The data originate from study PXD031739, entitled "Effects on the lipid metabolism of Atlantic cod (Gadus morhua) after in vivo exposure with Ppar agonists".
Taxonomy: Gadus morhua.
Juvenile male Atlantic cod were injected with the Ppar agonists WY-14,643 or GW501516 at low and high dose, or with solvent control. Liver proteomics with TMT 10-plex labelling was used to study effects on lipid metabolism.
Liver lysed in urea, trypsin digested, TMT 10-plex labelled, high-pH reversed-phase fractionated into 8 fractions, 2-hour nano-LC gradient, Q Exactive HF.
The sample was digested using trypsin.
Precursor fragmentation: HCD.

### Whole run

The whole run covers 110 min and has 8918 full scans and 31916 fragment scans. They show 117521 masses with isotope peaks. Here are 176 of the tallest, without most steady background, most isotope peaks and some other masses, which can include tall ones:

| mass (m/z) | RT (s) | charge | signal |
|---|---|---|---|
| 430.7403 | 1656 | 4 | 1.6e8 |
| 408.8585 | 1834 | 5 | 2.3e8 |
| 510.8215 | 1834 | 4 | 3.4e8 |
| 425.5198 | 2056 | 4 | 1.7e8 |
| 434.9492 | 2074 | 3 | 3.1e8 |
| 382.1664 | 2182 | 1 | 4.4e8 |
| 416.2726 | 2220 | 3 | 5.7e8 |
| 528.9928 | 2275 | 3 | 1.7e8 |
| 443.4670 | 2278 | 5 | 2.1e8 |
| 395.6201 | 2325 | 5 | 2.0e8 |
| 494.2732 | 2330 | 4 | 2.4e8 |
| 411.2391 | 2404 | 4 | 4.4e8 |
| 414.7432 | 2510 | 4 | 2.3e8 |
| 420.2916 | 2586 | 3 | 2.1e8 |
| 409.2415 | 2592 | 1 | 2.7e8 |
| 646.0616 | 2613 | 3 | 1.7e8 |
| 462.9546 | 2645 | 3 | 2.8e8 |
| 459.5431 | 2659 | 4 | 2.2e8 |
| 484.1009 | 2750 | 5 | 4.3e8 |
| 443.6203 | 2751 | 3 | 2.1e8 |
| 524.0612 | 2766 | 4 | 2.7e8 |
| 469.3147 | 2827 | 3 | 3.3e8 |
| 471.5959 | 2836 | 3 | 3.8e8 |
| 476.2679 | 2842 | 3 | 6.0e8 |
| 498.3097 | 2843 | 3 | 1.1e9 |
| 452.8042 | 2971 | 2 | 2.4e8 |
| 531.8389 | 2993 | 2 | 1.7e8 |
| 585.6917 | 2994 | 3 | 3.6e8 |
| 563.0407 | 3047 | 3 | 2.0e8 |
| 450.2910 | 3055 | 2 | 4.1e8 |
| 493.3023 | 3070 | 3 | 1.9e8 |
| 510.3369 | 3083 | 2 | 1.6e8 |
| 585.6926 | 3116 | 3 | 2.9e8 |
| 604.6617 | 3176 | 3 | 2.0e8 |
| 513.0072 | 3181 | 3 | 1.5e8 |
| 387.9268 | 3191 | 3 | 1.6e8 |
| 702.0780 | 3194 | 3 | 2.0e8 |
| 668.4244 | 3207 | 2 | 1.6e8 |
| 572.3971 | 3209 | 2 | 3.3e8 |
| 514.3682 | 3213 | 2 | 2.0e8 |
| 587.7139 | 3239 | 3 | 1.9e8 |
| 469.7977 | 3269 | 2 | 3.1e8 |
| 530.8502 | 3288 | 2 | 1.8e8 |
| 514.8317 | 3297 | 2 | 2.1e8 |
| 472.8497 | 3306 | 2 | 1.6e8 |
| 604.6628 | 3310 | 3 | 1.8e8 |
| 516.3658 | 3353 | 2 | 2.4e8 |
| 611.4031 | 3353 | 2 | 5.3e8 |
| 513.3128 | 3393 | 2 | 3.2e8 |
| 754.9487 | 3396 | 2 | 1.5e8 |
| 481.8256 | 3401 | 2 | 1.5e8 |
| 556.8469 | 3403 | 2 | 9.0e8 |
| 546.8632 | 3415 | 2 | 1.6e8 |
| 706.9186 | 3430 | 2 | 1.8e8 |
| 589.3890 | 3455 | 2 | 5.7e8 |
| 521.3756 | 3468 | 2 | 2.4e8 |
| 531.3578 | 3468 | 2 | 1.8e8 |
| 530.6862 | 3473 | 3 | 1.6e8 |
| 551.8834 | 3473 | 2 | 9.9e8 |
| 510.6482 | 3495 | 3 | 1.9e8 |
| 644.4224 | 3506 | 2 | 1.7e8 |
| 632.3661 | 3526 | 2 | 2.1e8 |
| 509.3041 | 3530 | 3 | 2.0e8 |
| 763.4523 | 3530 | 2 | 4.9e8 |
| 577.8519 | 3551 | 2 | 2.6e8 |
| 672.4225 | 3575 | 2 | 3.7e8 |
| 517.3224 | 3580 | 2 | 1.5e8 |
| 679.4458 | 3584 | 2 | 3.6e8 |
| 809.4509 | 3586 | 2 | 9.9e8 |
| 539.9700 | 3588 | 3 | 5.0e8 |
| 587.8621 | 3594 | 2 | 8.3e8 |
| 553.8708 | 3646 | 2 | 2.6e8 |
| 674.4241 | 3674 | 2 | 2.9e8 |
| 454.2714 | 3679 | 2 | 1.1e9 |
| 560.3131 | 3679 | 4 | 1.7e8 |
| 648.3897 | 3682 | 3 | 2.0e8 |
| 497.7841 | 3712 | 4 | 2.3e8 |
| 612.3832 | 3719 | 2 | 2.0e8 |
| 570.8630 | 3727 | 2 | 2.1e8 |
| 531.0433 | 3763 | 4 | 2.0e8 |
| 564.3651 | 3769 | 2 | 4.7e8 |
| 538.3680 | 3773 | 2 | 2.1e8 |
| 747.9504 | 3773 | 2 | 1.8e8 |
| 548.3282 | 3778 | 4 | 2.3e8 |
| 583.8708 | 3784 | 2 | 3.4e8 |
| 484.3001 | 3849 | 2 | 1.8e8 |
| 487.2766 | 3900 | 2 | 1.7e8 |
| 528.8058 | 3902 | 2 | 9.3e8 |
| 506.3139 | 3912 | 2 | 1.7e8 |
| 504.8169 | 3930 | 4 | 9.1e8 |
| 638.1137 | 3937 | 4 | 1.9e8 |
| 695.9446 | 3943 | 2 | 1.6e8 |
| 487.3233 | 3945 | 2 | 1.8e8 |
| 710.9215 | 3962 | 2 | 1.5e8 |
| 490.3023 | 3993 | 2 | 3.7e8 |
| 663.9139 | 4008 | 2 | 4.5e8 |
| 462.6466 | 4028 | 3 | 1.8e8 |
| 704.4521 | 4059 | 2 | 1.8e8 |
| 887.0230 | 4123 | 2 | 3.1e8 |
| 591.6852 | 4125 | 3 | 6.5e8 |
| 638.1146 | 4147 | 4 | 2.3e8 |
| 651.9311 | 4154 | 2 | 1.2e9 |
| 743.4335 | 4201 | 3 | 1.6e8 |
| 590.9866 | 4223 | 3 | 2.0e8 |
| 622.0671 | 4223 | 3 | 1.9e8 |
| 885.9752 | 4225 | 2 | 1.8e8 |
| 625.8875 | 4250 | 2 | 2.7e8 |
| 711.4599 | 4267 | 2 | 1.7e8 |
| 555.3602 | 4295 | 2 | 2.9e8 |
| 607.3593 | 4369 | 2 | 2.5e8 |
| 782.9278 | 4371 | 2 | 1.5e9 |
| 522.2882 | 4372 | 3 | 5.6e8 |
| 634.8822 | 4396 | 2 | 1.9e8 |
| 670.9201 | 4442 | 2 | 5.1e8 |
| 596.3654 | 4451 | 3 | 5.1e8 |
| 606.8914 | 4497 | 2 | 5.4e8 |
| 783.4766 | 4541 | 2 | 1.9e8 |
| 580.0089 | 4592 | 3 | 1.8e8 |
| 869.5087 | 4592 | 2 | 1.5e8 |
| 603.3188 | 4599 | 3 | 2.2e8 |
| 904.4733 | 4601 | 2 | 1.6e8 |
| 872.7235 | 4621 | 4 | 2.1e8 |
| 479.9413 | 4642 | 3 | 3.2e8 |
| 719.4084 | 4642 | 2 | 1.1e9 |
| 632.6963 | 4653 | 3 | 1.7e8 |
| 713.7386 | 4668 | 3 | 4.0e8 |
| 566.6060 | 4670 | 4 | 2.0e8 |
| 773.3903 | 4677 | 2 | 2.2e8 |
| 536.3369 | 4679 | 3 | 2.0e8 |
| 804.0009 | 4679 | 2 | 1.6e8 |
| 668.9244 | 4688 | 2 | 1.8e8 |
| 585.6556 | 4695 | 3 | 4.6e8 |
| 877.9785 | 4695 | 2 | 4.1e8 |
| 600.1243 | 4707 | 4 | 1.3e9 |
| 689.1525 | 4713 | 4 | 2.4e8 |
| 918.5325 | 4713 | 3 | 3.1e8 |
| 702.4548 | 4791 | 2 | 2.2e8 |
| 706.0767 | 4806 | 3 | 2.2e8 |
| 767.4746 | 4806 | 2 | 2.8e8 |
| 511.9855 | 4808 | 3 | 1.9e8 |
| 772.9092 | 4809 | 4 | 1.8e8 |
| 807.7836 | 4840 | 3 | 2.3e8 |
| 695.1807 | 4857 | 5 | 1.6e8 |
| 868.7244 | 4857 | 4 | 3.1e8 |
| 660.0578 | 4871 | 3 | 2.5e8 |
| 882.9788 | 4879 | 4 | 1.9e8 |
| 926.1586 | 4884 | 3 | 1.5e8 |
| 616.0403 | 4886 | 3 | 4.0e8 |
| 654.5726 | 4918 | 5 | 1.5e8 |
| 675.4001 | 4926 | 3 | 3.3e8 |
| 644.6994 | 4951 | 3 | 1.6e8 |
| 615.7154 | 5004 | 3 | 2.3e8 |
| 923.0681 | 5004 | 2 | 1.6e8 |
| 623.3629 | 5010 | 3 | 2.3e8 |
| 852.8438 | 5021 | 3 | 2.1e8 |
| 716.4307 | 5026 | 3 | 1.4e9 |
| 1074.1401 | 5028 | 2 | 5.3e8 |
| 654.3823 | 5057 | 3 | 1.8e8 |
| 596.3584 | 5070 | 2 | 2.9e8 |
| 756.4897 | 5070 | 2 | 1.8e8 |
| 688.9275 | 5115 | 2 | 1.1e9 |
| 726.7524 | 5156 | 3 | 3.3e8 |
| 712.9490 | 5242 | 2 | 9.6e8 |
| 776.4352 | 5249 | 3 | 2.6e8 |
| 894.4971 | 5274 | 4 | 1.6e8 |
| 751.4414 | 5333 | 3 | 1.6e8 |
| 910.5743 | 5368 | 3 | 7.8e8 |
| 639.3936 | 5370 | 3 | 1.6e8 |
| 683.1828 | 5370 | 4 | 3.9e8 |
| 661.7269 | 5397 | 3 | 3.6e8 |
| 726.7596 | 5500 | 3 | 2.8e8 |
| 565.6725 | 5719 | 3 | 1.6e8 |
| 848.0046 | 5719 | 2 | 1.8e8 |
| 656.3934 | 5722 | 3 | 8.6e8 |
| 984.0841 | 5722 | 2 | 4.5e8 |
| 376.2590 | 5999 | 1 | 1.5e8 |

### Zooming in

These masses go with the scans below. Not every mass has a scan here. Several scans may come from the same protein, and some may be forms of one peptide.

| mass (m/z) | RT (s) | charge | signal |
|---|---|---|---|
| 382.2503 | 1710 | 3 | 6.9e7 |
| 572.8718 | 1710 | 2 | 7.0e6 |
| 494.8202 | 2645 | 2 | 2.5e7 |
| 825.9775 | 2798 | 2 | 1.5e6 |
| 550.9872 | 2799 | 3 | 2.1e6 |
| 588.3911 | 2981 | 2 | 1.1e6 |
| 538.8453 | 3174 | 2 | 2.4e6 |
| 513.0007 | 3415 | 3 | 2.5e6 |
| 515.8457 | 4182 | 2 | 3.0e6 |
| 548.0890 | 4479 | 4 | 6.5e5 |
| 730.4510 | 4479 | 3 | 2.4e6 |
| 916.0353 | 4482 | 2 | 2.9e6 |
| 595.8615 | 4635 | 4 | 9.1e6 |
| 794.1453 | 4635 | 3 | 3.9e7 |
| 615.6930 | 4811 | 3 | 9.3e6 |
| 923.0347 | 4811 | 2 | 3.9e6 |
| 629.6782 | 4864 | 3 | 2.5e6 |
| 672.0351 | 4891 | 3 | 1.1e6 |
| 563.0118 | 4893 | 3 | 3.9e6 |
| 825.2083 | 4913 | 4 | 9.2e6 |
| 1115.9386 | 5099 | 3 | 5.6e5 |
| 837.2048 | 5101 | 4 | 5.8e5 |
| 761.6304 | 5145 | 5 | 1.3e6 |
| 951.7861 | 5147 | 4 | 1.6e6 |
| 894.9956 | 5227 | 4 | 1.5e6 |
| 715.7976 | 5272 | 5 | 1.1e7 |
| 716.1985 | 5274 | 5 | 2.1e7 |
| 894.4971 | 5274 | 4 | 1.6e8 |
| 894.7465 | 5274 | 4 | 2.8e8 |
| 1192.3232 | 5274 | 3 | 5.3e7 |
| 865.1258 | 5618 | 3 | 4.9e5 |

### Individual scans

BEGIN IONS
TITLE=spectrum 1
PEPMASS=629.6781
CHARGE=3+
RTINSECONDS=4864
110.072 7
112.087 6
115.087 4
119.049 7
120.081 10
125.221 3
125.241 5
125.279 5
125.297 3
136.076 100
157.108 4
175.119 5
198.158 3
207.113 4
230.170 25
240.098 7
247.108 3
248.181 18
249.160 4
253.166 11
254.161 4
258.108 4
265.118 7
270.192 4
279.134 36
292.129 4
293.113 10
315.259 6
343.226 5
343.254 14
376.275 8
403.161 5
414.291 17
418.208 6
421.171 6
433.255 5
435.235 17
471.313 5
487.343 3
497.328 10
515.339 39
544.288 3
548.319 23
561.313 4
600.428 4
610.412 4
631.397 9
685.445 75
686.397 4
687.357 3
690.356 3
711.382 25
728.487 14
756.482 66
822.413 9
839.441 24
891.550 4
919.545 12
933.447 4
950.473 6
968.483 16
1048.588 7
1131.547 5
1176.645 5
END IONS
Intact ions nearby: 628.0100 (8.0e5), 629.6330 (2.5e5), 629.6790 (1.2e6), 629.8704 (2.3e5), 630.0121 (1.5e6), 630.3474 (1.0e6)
Likeliest peptide: (+229.16)-LATLGAYEQYLRPY (very strong)
Peak labels:
279.134 → y2
435.235 → y3
548.319 → y4
711.382 → y5
839.441 → y6
968.483 → y7
1131.547 → y8
343.254 → b1
414.291 → b2
515.339 → b3
685.445 → b5
756.482 → b6
919.545 → b7
1048.588 → b8
1176.645 → b9
418.208 → y3-NH3
822.413 → y6-NH3
950.473 → y7-H2O
497.328 → b3-H2O
610.412 → b4-H2O
315.259 → a1
487.343 → a3
728.487 → a6
891.550 → a7
240.098 → int(EQ-H2O)
254.161 → int(RP)
258.108 → int(EQ)
265.118 → int(YE-CO)
270.192 → int(LR)
292.129 → int(QY)
293.113 → int(YE)
403.161 → int(YEQ-H2O)
421.171 → int(YEQ)
433.255 → int(YLR)
561.313 → int(QYLR)
112.087 → imm. R-NH3
136.076 → imm. Y
230.170 → tag ion

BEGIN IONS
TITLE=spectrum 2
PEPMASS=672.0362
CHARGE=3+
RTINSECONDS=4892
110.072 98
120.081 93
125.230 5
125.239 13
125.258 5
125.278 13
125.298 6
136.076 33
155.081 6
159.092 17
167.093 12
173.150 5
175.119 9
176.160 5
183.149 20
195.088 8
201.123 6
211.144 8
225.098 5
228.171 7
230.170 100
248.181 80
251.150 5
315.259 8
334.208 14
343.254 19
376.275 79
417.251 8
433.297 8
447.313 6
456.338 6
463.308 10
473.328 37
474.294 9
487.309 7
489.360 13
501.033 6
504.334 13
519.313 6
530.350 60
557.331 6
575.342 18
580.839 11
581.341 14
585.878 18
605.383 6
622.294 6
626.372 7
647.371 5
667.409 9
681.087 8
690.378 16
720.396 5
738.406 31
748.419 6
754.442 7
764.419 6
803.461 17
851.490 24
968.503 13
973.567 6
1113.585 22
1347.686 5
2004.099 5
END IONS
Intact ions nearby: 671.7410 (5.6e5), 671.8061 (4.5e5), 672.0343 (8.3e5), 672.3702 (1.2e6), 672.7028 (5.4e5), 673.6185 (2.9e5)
Likeliest peptide: (+229.16)-IMTYLFDFSHGPK(+229.16) (very strong)
Peak labels:
376.275 → y1
473.328 → y2
530.350 → y3
667.409 → y4
334.208 → y4++
754.442 → y5
343.254 → b1
474.294 → b2
575.342 → b3
738.406 → b4
851.490 → b5
1113.585 → b7
1347.686 → b9
557.331 → b3-H2O
720.396 → b4-H2O
315.259 → a1
155.081 → int(GP)
167.093 → int(HG-CO)
195.088 → int(HG)
225.098 → int(SH)
110.072 → imm. H
120.081 → imm. F
136.076 → imm. Y
230.170 → tag ion

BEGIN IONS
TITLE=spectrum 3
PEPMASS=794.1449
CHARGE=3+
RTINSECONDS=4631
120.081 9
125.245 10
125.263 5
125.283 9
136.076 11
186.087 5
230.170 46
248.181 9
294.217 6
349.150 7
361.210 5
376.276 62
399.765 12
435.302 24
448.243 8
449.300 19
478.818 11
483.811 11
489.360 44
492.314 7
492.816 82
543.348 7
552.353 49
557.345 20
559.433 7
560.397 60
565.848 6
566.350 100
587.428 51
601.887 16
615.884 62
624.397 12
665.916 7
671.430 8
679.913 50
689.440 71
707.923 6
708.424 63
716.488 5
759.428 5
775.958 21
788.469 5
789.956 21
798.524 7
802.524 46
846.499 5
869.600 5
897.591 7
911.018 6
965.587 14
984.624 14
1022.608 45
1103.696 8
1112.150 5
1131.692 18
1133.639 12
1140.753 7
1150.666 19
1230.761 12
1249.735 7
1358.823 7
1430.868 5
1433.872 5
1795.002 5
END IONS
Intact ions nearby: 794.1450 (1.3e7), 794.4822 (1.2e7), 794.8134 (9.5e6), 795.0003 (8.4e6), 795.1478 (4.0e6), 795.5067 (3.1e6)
Likeliest peptide: (+229.16)-K(+229.16)PNVSFVQGYIEALK(+229.16) (very strong)
Peak labels:
376.276 → y1
489.360 → y2
560.397 → y3
689.440 → y4
802.524 → y5
965.587 → y6
1022.608 → y7
1150.666 → y8
1249.735 → y9
587.428 → b1
294.217 → b1++
798.524 → b3
399.765 → b3++
897.591 → b4
449.300 → b4++
984.624 → b5
492.816 → b5++
1131.692 → b6
566.350 → b6++
1230.761 → b7
615.884 → b7++
1358.823 → b8
679.913 → b8++
708.424 → b9++
789.956 → b10++
846.499 → b11++
911.018 → b12++
671.430 → y4-H2O
1133.639 → y8-NH3
483.811 → b5-H2O++
557.345 → b6-H2O++
559.433 → a1
869.600 → a4
1103.696 → a6
788.469 → precursor-NH3+++
186.087 → int(QG)
349.150 → int(QGY)
120.081 → imm. F
136.076 → imm. Y
230.170 → tag ion

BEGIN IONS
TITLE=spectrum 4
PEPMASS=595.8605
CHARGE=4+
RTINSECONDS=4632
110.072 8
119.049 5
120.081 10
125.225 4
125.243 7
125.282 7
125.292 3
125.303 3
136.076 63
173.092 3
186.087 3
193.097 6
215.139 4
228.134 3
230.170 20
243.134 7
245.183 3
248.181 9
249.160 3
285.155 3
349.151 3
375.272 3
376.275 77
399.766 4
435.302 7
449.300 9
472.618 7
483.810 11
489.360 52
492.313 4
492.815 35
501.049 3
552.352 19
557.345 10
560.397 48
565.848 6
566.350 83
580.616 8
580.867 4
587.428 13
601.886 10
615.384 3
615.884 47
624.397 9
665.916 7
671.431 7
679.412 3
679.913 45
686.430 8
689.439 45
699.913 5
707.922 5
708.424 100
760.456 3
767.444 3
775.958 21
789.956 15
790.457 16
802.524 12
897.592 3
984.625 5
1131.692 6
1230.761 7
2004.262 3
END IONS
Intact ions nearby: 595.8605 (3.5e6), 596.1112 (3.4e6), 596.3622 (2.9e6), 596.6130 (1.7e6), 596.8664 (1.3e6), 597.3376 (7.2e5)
The same neutral mass as scan 3, in a different charge state and at about the same time. Recurring here: scan 3's b8++, b9++, b10++, y1, y2, y3, y4 and y5.
Likeliest peptide: (+229.16)-K(+229.16)PNVSFVQGYIEALK(+229.16) (very strong)
Peak labels:
376.275 → y1
489.360 → y2
245.183 → y2++
560.397 → y3
689.439 → y4
802.524 → y5
587.428 → b1
399.766 → b3++
897.592 → b4
449.300 → b4++
984.625 → b5
492.815 → b5++
1131.692 → b6
566.350 → b6++
1230.761 → b7
615.884 → b7++
679.913 → b8++
708.424 → b9++
789.956 → b10++
671.431 → y4-H2O
483.810 → b5-H2O++
557.345 → b6-H2O++
699.913 → b9-NH3++
186.087 → int(QG)
215.139 → int(IE-CO)
228.134 → int(VQ)
243.134 → int(IE)
285.155 → int(VQG)
349.151 → int(QGY)
120.081 → imm. F
136.076 → imm. Y
230.170 → tag ion
790.457 → b10++ iso1

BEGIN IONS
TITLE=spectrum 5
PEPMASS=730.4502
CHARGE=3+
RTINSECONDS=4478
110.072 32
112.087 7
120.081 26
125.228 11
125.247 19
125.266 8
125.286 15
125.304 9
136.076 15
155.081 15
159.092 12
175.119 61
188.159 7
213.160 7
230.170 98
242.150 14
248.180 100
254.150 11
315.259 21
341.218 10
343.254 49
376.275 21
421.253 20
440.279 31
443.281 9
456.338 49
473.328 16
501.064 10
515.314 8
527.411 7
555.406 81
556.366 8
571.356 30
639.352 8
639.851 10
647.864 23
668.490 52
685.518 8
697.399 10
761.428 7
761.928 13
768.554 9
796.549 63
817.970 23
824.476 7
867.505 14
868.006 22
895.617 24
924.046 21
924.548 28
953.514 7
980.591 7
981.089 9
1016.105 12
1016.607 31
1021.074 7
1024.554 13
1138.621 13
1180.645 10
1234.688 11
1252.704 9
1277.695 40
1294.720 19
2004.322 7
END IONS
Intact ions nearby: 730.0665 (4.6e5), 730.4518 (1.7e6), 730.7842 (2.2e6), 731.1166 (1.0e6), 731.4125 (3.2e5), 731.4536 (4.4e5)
Likeliest peptide: (+229.16)-LLVLQVPGVAENRPSVLR (very strong)
Peak labels:
175.119 → y1
571.356 → y5
421.253 → y7++
1294.720 → y12
647.864 → y12++
697.399 → y13++
761.428 → y14++
817.970 → y15++
867.505 → y16++
924.046 → y17++
343.254 → b1
456.338 → b2
555.406 → b3
668.490 → b4
796.549 → b5
895.617 → b6
824.476 → y7-NH3
953.514 → y8-NH3
1024.554 → y9-NH3
1180.645 → y11-NH3
1277.695 → y12-NH3
639.352 → y12-NH3++
315.259 → a1
527.411 → a3
768.554 → a5
155.081 → int(PG)
213.160 → int(LV)
242.150 → int(LQ)
254.150 → int(VPG)
341.218 → int(VLQ)
112.087 → imm. R-NH3
230.170 → tag ion
639.851 → y12-NH3++ iso1
761.928 → y14++ iso1
868.006 → y16++ iso1
924.548 → y17++ iso1

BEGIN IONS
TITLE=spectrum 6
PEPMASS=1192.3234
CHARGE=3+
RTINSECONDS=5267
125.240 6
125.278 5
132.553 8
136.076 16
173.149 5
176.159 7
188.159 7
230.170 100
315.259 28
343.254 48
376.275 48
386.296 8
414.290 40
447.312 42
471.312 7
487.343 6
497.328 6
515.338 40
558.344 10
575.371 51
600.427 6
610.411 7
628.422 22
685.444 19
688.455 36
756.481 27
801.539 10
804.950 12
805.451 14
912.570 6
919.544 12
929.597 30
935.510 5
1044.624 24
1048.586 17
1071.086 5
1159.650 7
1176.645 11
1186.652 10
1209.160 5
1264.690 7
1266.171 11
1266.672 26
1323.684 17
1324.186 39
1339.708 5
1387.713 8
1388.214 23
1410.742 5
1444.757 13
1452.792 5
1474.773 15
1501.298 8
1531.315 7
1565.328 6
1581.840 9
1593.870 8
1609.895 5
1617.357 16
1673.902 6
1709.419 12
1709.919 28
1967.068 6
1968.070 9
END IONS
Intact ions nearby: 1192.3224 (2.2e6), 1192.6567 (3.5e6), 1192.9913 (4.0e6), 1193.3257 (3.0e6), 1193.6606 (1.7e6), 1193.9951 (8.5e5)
Compared with scan 1, the neutral mass is about 1687.94 Da heavier. Shared peaks include that scan's b1, b2, b3, b5, b6, b7, b8 and b9. Moved by the same mass: that scan's y2 to 1967.068 (y15 here).
Likeliest peptide: (+229.16)-LATLGAYEQYLRPYIGTYLDDQIIQAK(+229.16) (very strong)
Peak labels:
376.275 → y1
447.312 → y2
575.371 → y3
688.455 → y4
801.539 → y5
929.597 → y6
1044.624 → y7
1159.650 → y8
1593.870 → y12
935.510 → y14++
1967.068 → y15
343.254 → b1
414.290 → b2
515.338 → b3
628.422 → b4
685.444 → b5
756.481 → b6
919.544 → b7
1048.586 → b8
1176.645 → b9
1339.708 → b10
1452.792 → b11
804.950 → b12++
1266.171 → b20++
1323.684 → b21++
1387.713 → b22++
558.344 → y3-NH3
912.570 → y6-NH3
497.328 → b3-H2O
610.411 → b4-H2O
315.259 → a1
386.296 → a2
487.343 → a3
600.427 → a4
1186.652 → precursor-NH3+++
136.076 → imm. Y
230.170 → tag ion
805.451 → b12++ iso1
1266.672 → b20++ iso1
1324.186 → b21++ iso1
1388.214 → b22++ iso1
1968.070 → y15 iso1

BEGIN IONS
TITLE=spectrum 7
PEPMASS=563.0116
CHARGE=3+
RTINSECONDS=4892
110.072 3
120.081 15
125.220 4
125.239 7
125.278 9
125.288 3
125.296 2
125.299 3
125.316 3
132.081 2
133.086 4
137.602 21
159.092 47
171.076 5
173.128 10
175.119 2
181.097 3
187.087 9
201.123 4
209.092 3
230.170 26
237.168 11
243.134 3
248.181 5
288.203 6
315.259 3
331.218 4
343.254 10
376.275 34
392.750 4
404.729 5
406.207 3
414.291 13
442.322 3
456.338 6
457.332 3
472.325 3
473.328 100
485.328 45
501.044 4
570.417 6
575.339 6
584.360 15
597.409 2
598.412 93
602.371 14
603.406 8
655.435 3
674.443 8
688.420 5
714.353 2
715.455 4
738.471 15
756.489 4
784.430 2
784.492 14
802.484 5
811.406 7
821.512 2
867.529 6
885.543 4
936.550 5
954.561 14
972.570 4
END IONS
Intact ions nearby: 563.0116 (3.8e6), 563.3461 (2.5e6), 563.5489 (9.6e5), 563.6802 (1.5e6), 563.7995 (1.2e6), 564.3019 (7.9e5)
Likeliest peptide: (+229.16)-LAALWTSIEPK(+229.16) (very strong)
Peak labels:
376.275 → y1
473.328 → y2
237.168 → y2++
602.371 → y3
715.455 → y4
802.484 → y5
343.254 → b1
414.291 → b2
485.328 → b3
598.412 → b4
784.492 → b5
885.543 → b6
972.570 → b7
584.360 → y3-H2O
867.529 → b6-H2O
954.561 → b7-H2O
315.259 → a1
457.332 → a3
570.417 → a4
173.128 → int(SI-CO)
201.123 → int(SI)
243.134 → int(IE)
159.092 → imm. W
230.170 → tag ion

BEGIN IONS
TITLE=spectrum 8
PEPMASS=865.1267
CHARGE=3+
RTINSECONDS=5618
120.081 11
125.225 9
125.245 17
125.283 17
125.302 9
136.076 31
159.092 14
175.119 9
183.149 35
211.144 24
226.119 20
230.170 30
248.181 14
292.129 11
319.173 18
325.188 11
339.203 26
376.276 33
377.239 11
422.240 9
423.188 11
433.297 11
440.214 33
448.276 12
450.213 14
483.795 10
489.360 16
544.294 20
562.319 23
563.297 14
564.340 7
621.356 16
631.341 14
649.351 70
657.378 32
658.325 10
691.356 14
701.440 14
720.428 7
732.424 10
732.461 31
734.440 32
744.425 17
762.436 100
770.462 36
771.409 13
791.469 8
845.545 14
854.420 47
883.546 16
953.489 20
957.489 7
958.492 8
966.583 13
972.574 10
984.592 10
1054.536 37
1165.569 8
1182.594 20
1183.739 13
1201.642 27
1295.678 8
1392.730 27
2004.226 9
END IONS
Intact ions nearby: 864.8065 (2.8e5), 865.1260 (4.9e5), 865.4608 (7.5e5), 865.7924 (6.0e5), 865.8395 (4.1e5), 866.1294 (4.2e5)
Likeliest peptide: (+229.16)-FANSLPINDPLQTVYQLMSGR (very strong)
Peak labels:
175.119 → y1
319.173 → y3
450.213 → y4
563.297 → y5
691.356 → y6
854.420 → y7
953.489 → y8
1054.536 → y9
1182.594 → y10
1295.678 → y11
1392.730 → y12
377.239 → b1
448.276 → b2
562.319 → b3
649.351 → b4
762.436 → b5
972.574 → b7
1201.642 → b9
1165.569 → y10-NH3
631.341 → b4-H2O
744.425 → b5-H2O
621.356 → a4
734.440 → a5
183.149 → int(LP-CO)
211.144 → int(LP)
292.129 → int(YQ)
325.188 → int(PIN)
339.203 → int(PLQ)
440.214 → int(PIND)
120.081 → imm. F
136.076 → imm. Y
230.170 → tag ion

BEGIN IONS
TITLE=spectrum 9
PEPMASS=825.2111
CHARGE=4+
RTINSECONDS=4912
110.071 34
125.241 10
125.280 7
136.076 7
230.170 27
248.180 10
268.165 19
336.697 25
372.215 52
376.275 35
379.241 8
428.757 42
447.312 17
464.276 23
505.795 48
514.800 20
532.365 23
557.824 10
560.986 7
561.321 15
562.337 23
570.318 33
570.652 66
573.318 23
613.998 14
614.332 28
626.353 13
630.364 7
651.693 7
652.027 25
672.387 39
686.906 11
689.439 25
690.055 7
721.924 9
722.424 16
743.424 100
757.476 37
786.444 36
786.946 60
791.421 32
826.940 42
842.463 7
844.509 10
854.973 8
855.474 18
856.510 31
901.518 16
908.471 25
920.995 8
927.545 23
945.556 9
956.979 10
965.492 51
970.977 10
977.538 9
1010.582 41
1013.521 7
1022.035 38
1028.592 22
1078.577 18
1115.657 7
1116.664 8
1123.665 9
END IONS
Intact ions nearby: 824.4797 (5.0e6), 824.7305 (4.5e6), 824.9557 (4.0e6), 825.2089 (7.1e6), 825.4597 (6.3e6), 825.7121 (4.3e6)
Likeliest peptide: (+229.16)-NTQVALATLLLNYAGC(+57.02)LHGRPDLEAK(+229.16) isolated at M+1 (very strong)
Peak labels:
376.275 → y1
447.312 → y2
689.439 → y4
901.518 → y6
557.824 → y8++
372.215 → y8+++
626.353 → y9++
791.421 → y12++
826.940 → y13++
908.471 → y14++
965.492 → y15++
1022.035 → y16++
1078.577 → y17++
573.318 → b3
672.387 → b4
743.424 → b5
856.510 → b6
927.545 → b7
1028.592 → b8
956.979 → y15-NH3++
1013.521 → y16-NH3++
1010.582 → b8-H2O
1123.665 → b9-H2O
464.276 → int(LHGR)
110.071 → imm. H
136.076 → imm. Y
230.170 → tag ion

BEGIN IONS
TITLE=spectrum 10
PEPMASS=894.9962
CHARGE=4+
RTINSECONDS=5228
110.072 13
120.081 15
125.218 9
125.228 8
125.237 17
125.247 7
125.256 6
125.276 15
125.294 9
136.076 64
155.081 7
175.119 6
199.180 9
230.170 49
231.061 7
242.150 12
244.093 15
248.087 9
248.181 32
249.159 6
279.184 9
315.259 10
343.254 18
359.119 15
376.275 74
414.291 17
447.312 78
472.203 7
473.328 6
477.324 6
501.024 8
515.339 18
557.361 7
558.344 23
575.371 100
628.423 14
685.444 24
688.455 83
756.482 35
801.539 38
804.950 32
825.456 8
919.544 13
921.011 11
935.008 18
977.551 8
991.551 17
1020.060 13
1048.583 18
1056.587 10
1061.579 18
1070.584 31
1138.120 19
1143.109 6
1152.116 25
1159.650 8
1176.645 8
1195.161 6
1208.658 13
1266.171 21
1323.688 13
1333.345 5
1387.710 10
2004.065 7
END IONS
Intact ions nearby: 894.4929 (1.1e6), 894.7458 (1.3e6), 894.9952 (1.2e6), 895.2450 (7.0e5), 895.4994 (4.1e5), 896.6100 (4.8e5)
Likeliest peptide: (+229.16)-LATLGAYEQYLRPYIGTYLDDQIIQAK(+229.16) isolated at M+2 (very strong)
Peak labels:
376.275 → y1
447.312 → y2
575.371 → y3
688.455 → y4
801.539 → y5
1159.650 → y8
343.254 → b1
414.291 → b2
515.339 → b3
628.423 → b4
685.444 → b5
756.482 → b6
919.544 → b7
1048.583 → b8
1176.645 → b9
804.950 → b12++
935.008 → b14++
991.551 → b15++
1020.060 → b16++
1070.584 → b17++
1152.116 → b18++
1208.658 → b19++
1266.171 → b20++
1323.688 → b21++
1387.710 → b22++
557.361 → y3-H2O
558.344 → y3-NH3
1061.579 → b17-H2O++
1143.109 → b18-H2O++
315.259 → a1
231.061 → int(DD)
242.150 → int(QI)
244.093 → int(DQ)
359.119 → int(DDQ)
472.203 → int(LDDQ)
136.076 → imm. Y
230.170 → tag ion

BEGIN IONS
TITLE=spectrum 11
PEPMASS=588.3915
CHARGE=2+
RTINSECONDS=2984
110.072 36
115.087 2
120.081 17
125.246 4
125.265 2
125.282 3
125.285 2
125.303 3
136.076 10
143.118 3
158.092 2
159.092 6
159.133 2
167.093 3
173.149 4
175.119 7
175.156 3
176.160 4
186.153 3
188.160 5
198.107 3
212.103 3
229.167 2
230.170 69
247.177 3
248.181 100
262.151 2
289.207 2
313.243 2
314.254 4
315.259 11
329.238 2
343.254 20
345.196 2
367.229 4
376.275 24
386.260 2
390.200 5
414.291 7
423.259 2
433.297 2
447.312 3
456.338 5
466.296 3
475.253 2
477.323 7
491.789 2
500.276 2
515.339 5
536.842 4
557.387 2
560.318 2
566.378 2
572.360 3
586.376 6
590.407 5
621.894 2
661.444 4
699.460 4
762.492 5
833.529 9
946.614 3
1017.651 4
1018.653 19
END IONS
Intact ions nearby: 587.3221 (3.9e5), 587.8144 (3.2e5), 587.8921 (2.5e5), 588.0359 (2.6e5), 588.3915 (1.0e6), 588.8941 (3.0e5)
Likeliest peptide: (+229.16)-LATALTK(+229.16) (very strong)
Peak labels:
376.275 → y1
477.323 → y2
590.407 → y3
661.444 → y4
762.492 → y5
833.529 → y6
343.254 → b1
414.291 → b2
515.339 → b3
586.376 → b4
699.460 → b5
315.259 → a1
230.170 → tag ion

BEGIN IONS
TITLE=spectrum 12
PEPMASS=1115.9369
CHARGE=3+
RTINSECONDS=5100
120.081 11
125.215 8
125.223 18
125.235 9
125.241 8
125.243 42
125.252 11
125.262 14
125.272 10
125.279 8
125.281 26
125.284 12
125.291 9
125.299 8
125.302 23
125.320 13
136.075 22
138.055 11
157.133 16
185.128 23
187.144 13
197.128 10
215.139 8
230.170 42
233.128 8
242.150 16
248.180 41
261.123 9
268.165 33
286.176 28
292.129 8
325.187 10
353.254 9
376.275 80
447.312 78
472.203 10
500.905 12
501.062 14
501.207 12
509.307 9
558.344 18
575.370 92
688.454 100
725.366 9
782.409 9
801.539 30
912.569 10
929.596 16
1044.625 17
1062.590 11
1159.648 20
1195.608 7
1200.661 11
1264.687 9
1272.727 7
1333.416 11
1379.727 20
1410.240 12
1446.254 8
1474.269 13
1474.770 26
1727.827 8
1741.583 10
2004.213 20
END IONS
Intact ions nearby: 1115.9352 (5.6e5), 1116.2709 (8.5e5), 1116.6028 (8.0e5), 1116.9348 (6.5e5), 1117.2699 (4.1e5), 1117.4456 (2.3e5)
Against scan 6, this peptide measures about 229.16 Da lighter. Recurring here: that scan's y1, y2, y3, y4, y5, y6, y7 and y8. Moved by the same mass: that scan's b2 to 185.128, b3 to 286.176.
Likeliest peptide: LATLGAYEQYLRPYIGTYLDDQIIQAK(+229.16) (very strong)
Peak labels:
376.275 → y1
447.312 → y2
575.370 → y3
688.454 → y4
801.539 → y5
929.596 → y6
1044.625 → y7
1159.648 → y8
1272.727 → y9
1410.240 → y21++
1474.269 → y23++
185.128 → b2
286.176 → b3
1379.727 → b12
558.344 → y3-NH3
912.569 → y6-NH3
268.165 → b3-H2O
509.307 → b6-H2O
157.133 → a2
187.144 → int(TL-CO)
197.128 → int(TL-H2O)
215.139 → int(TL)
233.128 → int(PY-CO)
242.150 → int(QI)
261.123 → int(PY)
292.129 → int(QY)
472.203 → int(LDDQ)
136.075 → imm. Y
230.170 → tag ion
1474.770 → y23++ iso1

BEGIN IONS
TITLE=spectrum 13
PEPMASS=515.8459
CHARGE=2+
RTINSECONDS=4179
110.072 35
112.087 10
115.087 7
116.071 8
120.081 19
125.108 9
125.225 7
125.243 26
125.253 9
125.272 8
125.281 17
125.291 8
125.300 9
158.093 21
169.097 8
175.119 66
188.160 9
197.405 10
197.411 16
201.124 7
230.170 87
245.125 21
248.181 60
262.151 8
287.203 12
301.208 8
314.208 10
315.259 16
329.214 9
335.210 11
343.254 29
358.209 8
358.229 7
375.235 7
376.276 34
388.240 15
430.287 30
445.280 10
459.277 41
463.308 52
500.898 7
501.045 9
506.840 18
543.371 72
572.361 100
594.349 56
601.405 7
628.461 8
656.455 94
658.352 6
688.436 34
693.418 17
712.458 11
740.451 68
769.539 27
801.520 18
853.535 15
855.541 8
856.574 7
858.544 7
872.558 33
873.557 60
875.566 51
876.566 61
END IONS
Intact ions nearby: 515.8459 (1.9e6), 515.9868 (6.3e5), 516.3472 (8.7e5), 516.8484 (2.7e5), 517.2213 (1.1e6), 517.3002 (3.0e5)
Likeliest peptide: (+229.16)-LSLLLSR (weak) or (+229.16)-LSLLISR (weak)
Peak labels for the leading candidate:
175.119 → y1
262.151 → y2
375.235 → y3
601.405 → y5
301.208 → y5++
688.436 → y6
343.254 → b1
430.287 → b2
543.371 → b3
656.455 → b4
769.539 → b5
856.574 → b6
158.093 → y1-NH3
245.125 → y2-NH3
358.209 → y3-NH3
315.259 → a1
628.461 → a4
506.840 → precursor-H2O++
314.208 → int(SLL)
112.087 → imm. R-NH3
230.170 → tag ion

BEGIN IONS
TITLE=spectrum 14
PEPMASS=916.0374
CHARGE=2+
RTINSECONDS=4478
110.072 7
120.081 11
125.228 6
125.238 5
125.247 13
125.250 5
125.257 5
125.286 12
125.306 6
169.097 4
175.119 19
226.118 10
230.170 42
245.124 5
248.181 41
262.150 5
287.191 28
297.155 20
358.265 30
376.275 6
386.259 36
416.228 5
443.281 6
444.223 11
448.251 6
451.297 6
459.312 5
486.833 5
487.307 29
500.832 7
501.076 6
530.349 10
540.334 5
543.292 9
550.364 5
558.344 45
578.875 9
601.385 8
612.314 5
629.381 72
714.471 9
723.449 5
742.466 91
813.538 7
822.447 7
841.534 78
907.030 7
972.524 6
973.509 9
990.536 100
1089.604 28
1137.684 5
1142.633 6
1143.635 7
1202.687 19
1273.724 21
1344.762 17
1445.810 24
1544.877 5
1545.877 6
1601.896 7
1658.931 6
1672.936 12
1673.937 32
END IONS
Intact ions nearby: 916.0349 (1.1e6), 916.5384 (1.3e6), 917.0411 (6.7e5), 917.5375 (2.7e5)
Likeliest peptide: (+229.16)-GVTAALVPAGAFVSVSR (very strong)
Peak labels:
175.119 → y1
262.150 → y2
448.251 → y4
822.447 → y8
990.536 → y10
1089.604 → y11
1202.687 → y12
1273.724 → y13
1344.762 → y14
1445.810 → y15
1544.877 → y16
287.191 → b1
386.259 → b2
487.307 → b3
558.344 → b4
629.381 → b5
742.466 → b6
841.534 → b7
1137.684 → b11
245.124 → y2-NH3
972.524 → y10-H2O
973.509 → y10-NH3
540.334 → b4-H2O
358.265 → a2
459.312 → a3
530.349 → a4
601.385 → a5
714.471 → a6
813.538 → a7
907.030 → precursor-H2O++
169.097 → int(PA)
226.118 → int(PAG)
297.155 → int(PAGA)
444.223 → int(PAGAF)
543.292 → int(PAGAFV)
120.081 → imm. F
230.170 → tag ion
1545.877 → y16 iso1

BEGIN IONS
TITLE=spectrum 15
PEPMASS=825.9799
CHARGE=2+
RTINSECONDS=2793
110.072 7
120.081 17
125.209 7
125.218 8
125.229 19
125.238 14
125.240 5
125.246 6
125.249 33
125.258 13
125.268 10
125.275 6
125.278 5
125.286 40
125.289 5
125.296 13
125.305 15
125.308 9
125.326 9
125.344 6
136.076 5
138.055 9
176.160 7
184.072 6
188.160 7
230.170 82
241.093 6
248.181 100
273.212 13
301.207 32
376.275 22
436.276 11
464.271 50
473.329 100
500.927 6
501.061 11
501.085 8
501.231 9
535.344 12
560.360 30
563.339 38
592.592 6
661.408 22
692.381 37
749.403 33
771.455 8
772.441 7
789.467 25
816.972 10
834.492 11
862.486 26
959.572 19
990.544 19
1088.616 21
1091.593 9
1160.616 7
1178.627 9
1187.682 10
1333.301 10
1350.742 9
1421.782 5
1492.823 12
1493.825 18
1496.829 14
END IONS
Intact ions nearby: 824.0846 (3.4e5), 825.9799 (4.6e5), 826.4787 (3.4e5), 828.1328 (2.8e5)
Likeliest peptide: (+229.16)-AYVEGIQTSPK(+229.16) (very strong)
Peak labels:
376.275 → y1
473.329 → y2
560.360 → y3
661.408 → y4
789.467 → y5
959.572 → y7
1088.616 → y8
1187.682 → y9
1350.742 → y10
301.207 → b1
464.271 → b2
563.339 → b3
692.381 → b4
749.403 → b5
862.486 → b6
990.544 → b7
1091.593 → b8
1178.627 → b9
771.455 → y5-H2O
772.441 → y5-NH3
1160.616 → b9-H2O
273.212 → a1
436.276 → a2
535.344 → a3
834.492 → a6
816.972 → precursor-H2O++
136.076 → imm. Y
230.170 → tag ion

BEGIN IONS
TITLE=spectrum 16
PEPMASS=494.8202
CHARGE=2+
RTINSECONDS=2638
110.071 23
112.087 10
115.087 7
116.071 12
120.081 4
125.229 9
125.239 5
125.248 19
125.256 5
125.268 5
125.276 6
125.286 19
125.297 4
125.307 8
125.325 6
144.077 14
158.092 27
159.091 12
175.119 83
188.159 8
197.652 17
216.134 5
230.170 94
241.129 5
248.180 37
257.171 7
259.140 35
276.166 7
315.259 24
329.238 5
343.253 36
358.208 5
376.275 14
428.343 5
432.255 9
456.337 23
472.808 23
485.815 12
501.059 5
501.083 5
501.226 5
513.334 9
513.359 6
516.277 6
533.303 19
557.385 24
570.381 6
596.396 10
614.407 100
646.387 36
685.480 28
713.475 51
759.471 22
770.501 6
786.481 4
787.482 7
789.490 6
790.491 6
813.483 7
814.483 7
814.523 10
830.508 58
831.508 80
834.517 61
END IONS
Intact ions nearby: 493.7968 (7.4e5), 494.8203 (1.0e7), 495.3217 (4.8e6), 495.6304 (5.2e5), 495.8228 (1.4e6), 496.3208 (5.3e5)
Likeliest peptide: (+229.16)-LLTGVTR (very strong)
Peak labels:
175.119 → y1
276.166 → y2
432.255 → y4
533.303 → y5
646.387 → y6
343.253 → b1
456.337 → b2
557.385 → b3
614.407 → b4
713.475 → b5
814.523 → b6
158.092 → y1-NH3
259.140 → y2-NH3
358.208 → y3-NH3
516.277 → y5-NH3
596.396 → b4-H2O
315.259 → a1
428.343 → a2
685.480 → a5
485.815 → precursor-H2O++
112.087 → imm. R-NH3
230.170 → tag ion

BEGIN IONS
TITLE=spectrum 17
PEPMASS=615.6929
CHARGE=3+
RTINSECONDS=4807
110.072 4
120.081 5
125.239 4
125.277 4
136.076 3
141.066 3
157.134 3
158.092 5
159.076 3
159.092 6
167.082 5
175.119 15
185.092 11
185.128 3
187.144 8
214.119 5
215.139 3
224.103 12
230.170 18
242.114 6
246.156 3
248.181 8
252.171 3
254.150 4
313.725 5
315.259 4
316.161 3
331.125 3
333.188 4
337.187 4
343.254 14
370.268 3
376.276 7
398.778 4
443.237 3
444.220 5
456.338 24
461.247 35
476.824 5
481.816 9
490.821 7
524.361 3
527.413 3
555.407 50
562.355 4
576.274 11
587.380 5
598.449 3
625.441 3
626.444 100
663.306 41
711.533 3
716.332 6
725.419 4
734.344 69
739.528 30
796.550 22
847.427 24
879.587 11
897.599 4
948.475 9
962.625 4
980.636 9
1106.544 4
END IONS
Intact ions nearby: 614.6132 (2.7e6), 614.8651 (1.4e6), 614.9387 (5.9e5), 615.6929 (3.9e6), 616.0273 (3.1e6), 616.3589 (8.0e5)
Likeliest peptide: (+229.16)-LLVALGTTLASDQSAR (very strong)
Peak labels:
175.119 → y1
246.156 → y2
333.188 → y3
461.247 → y4
576.274 → y5
663.306 → y6
734.344 → y7
847.427 → y8
948.475 → y9
1106.544 → y11
343.254 → b1
456.338 → b2
555.407 → b3
626.444 → b4
739.528 → b5
796.550 → b6
897.599 → b7
158.092 → y1-NH3
316.161 → y3-NH3
443.237 → y4-H2O
444.220 → y4-NH3
716.332 → y7-H2O
879.587 → b7-H2O
980.636 → b8-H2O
315.259 → a1
527.413 → a3
598.449 → a4
711.533 → a5
141.066 → int(GT-H2O)
157.134 → int(AL-CO)
159.076 → int(GT)
185.128 → int(AL)
187.144 → int(TL-CO)
215.139 → int(TL)
331.125 → int(SDQ)
230.170 → tag ion

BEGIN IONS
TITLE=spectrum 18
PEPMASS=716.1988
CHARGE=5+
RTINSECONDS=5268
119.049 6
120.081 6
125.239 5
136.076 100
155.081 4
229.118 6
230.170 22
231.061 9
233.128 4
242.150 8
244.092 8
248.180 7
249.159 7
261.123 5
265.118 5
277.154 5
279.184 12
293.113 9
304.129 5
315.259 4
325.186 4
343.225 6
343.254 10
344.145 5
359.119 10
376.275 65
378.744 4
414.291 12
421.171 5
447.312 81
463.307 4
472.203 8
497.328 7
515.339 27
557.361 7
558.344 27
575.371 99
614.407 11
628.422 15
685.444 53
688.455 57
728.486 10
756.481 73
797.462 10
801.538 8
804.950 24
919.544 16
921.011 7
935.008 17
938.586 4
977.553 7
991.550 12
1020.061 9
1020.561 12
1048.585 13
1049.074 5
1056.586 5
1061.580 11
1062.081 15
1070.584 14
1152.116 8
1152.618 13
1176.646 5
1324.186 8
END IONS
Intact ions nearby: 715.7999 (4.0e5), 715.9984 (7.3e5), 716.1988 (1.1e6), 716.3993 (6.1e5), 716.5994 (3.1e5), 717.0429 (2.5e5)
Likeliest peptide: (+229.16)-LATLGAYEQYLRPYIGTYLDDQIIQAK(+229.16) isolated at M+2 (very strong)
Peak labels:
376.275 → y1
447.312 → y2
575.371 → y3
688.455 → y4
801.538 → y5
1062.081 → y16++
343.254 → b1
414.291 → b2
515.339 → b3
628.422 → b4
685.444 → b5
756.481 → b6
919.544 → b7
1048.585 → b8
1176.646 → b9
804.950 → b12++
935.008 → b14++
991.550 → b15++
1020.061 → b16++
1070.584 → b17++
1152.116 → b18++
557.361 → y3-H2O
558.344 → y3-NH3
497.328 → b3-H2O
1061.580 → b17-H2O++
315.259 → a1
728.486 → a6
229.118 → int(LD)
231.061 → int(DD)
233.128 → int(PY-CO)
242.150 → int(QI)
244.092 → int(DQ)
249.159 → int(YL-CO)
261.123 → int(PY)
265.118 → int(TY)
277.154 → int(YL)
293.113 → int(YE)
344.145 → int(LDD)
359.119 → int(DDQ)
421.171 → int(YEQ)
472.203 → int(LDDQ)
136.076 → imm. Y
230.170 → tag ion
1020.561 → b16++ iso1
1152.618 → b18++ iso1

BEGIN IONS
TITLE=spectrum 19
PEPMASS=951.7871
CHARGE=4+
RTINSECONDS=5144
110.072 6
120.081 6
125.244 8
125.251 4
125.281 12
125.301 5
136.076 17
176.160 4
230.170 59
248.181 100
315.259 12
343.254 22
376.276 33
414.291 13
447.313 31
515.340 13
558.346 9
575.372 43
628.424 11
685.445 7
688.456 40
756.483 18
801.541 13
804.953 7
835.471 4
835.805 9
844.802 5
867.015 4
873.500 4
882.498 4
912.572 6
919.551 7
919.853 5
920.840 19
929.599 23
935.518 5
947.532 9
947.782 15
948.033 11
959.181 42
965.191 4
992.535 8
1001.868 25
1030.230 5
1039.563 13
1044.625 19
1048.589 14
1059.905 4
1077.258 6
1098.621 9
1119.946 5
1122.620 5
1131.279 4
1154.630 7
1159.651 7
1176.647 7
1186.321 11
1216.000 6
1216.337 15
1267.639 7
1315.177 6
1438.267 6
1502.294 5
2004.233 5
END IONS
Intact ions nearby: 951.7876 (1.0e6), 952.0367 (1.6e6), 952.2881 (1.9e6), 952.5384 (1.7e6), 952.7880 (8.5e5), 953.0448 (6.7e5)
Likeliest peptide: (+229.16)-ARLATLGAYEQYLRPYIGTYLDDQIIQAK(+229.16) isolated at M+2 (strong)
Peak labels:
376.276 → y1
447.313 → y2
575.372 → y3
688.456 → y4
801.541 → y5
929.599 → y6
1044.625 → y7
1159.651 → y8
935.518 → y14++
1048.589 → b16++
558.346 → y3-NH3
136.076 → imm. Y
230.170 → tag ion

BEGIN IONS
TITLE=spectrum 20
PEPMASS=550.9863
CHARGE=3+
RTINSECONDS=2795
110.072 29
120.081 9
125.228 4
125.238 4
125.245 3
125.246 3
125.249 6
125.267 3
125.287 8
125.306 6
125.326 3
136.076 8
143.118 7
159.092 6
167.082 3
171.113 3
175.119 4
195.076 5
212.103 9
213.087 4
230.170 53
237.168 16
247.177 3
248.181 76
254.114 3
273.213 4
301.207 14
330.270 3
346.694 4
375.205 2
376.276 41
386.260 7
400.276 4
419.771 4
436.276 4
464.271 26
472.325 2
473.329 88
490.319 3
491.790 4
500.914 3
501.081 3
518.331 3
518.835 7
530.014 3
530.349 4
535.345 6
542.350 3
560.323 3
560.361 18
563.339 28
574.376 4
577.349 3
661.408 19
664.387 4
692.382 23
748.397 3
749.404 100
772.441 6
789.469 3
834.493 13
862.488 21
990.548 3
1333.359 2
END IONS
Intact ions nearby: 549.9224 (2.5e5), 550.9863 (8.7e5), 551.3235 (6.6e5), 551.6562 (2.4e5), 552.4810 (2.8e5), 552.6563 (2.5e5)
The same neutral mass as scan 15, in a different charge state and at about the same time. Shared peaks include scan 15's b5, b6, b7, y1, y2, y3, y4 and y5.
Likeliest peptide: (+229.16)-AYVEGIQTSPK(+229.16) (very strong)
Peak labels:
376.276 → y1
473.329 → y2
237.168 → y2++
560.361 → y3
661.408 → y4
789.469 → y5
301.207 → b1
464.271 → b2
563.339 → b3
692.382 → b4
749.404 → b5
862.488 → b6
990.548 → b7
542.350 → y3-H2O
772.441 → y5-NH3
273.213 → a1
436.276 → a2
535.345 → a3
664.387 → a4
834.493 → a6
143.118 → int(GI-CO)
171.113 → int(GI)
136.076 → imm. Y
230.170 → tag ion

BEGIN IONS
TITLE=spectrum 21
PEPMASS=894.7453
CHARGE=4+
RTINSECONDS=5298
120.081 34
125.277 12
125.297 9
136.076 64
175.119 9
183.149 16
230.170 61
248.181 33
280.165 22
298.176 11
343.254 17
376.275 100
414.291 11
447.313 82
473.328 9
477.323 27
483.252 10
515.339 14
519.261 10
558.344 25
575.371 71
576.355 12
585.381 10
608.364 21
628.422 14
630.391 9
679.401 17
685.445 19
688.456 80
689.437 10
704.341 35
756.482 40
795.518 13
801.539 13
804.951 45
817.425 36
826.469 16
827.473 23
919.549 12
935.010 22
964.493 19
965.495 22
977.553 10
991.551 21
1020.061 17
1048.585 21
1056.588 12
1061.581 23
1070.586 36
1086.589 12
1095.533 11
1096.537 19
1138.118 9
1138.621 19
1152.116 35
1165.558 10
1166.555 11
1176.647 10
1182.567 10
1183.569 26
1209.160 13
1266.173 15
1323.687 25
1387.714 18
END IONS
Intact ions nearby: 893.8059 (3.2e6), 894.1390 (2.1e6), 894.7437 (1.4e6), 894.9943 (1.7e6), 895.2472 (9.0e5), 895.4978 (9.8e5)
Likeliest peptide: (+229.16)-LATLGAYEQYLRPYIGTYLDDQIIQAK(+229.16) isolated at M+1 (very strong)
Peak labels:
376.275 → y1
447.313 → y2
575.371 → y3
688.456 → y4
801.539 → y5
343.254 → b1
414.291 → b2
515.339 → b3
628.422 → b4
685.445 → b5
756.482 → b6
919.549 → b7
1048.585 → b8
1176.647 → b9
804.951 → b12++
935.010 → b14++
991.551 → b15++
1020.061 → b16++
1070.586 → b17++
1152.116 → b18++
1266.173 → b20++
1323.687 → b21++
1387.714 → b22++
558.344 → y3-NH3
1061.581 → b17-H2O++
136.076 → imm. Y
230.170 → tag ion

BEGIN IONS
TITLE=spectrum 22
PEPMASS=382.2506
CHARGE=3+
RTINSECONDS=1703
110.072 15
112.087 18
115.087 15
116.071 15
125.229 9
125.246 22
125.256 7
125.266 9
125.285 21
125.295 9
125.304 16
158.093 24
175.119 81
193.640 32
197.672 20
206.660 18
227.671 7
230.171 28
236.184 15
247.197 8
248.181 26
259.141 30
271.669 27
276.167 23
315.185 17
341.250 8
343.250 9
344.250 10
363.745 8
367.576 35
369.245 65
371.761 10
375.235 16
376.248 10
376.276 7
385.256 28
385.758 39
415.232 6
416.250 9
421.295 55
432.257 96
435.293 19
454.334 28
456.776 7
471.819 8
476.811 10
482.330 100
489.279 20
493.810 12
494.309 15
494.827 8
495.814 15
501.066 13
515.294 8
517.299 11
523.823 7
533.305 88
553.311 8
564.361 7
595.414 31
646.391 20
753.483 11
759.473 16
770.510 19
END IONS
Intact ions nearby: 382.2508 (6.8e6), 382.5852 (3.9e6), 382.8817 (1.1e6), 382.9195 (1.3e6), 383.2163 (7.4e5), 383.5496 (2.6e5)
Relative to scan 16, the neutral mass is about 156.10 Da heavier. Recurring here: that scan's y1, y2, y4, y5 and y6. Moved by the same mass: scan 16's b4 to 770.510 (b5 here).
Likeliest peptide: (+229.16)-RLLTGVTR (very strong)
Peak labels:
175.119 → y1
276.167 → y2
375.235 → y3
432.257 → y4
533.305 → y5
646.391 → y6
759.473 → y7
193.640 → b1++
770.510 → b5
385.758 → b5++
435.293 → b6++
158.093 → y1-NH3
259.141 → y2-NH3
415.232 → y4-NH3
515.294 → y5-H2O
315.185 → y6-NH3++
482.330 → b2-NH3
595.414 → b3-NH3
753.483 → b5-NH3
476.811 → b7-H2O++
376.248 → precursor-H2O+++
112.087 → imm. R-NH3
230.171 → tag ion

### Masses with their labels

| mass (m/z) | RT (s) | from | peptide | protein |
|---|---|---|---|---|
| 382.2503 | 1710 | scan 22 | (+229.16)-RLLTGVTR | apoa2 |
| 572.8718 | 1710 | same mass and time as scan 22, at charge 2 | (+229.16)-RLLTGVTR | apoa2 |
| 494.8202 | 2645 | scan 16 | (+229.16)-LLTGVTR | apoa2 |
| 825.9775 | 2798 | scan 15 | (+229.16)-AYVEGIQTSPK(+229.16) | apoa2 |
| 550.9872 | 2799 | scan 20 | (+229.16)-AYVEGIQTSPK(+229.16) | apoa2 |
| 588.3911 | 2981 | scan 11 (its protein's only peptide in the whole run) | (+229.16)-LATALTK(+229.16) | Myosin heavy chain, fast skeletal muscle-like (A0A8C5AA36) (rests on one peptide) |
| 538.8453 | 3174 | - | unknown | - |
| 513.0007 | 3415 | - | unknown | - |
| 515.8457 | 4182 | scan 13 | (+229.16)-LSLLLSR (I or L uncertain) | 5'-nucleotidase, cytosolic IIb (A0A8C5CEI7) |
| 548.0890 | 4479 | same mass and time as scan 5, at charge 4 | (+229.16)-LLVLQVPGVAENRPSVLR | mov10 |
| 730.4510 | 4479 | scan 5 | (+229.16)-LLVLQVPGVAENRPSVLR | mov10 |
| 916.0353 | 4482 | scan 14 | (+229.16)-GVTAALVPAGAFVSVSR | plaa |
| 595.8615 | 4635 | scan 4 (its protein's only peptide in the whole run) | (+229.16)-K(+229.16)PNVSFVQGYIEALK(+229.16) | Arsenite methyltransferase (A0A8C4ZG22) (rests on one peptide) |
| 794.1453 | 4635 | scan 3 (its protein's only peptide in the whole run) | (+229.16)-K(+229.16)PNVSFVQGYIEALK(+229.16) | Arsenite methyltransferase (A0A8C4ZG22) (rests on one peptide) |
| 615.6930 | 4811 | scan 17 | (+229.16)-LLVALGTTLASDQSAR | plaa |
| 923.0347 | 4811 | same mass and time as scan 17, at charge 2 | (+229.16)-LLVALGTTLASDQSAR | plaa |
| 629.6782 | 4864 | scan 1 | (+229.16)-LATLGAYEQYLRPY | apoa2 |
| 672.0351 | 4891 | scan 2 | (+229.16)-IMTYLFDFSHGPK(+229.16) | 5'-nucleotidase, cytosolic IIb (A0A8C5CEI7) |
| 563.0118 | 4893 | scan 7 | (+229.16)-LAALWTSIEPK(+229.16) | mov10 |
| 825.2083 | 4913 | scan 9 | (+229.16)-NTQVALATLLLNYAGC(+57.02)LHGRPDLEAK(+229.16) isolated at M+1 | plaa |
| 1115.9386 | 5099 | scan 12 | LATLGAYEQYLRPYIGTYLDDQIIQAK(+229.16) | apoa2 |
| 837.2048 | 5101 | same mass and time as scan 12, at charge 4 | LATLGAYEQYLRPYIGTYLDDQIIQAK(+229.16) | apoa2 |
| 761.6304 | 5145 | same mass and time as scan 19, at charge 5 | (+229.16)-ARLATLGAYEQYLRPYIGTYLDDQIIQAK(+229.16) isolated at M+2 | apoa2 |
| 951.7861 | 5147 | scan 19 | (+229.16)-ARLATLGAYEQYLRPYIGTYLDDQIIQAK(+229.16) isolated at M+2 | apoa2 |
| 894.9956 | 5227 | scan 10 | (+229.16)-LATLGAYEQYLRPYIGTYLDDQIIQAK(+229.16) isolated at M+2 | apoa2 |
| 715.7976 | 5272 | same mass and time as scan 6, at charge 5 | (+229.16)-LATLGAYEQYLRPYIGTYLDDQIIQAK(+229.16) | apoa2 |
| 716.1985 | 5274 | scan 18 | (+229.16)-LATLGAYEQYLRPYIGTYLDDQIIQAK(+229.16) isolated at M+2 | apoa2 |
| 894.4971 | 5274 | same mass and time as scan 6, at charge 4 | (+229.16)-LATLGAYEQYLRPYIGTYLDDQIIQAK(+229.16) | apoa2 |
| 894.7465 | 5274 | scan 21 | (+229.16)-LATLGAYEQYLRPYIGTYLDDQIIQAK(+229.16) isolated at M+1 | apoa2 |
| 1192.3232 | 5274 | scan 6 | (+229.16)-LATLGAYEQYLRPYIGTYLDDQIIQAK(+229.16) | apoa2 |
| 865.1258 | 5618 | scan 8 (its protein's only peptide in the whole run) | (+229.16)-FANSLPINDPLQTVYQLMSGR | sec16a (rests on one peptide) |

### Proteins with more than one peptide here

- Scans 1, 6, 10, 12, 15, 16, 18, 19, 20, 21 and 22: 6 peptides of Apolipoprotein A-II (apoa2, A0A8C5A7M9). These scans cover residues 43-50, 71-81 and 103-131 of its 141 residues.
- Scans 2 and 13: 2 peptides of 5'-nucleotidase, cytosolic IIb (A0A8C5CEI7). These scans cover residues 203-209 and 230-242 of its 535 residues.
- Scans 5 and 7: 2 peptides of RNA helicase (mov10, A0A8C5BVY1). These scans cover residues 397-414 and 989-999 of its 1022 residues.
- Scans 9, 14 and 17: 3 peptides of Phospholipase A-2-activating protein (plaa, A0A8C4Z4G7). These scans cover residues 22-38, 699-724 and 747-762 of its 798 residues.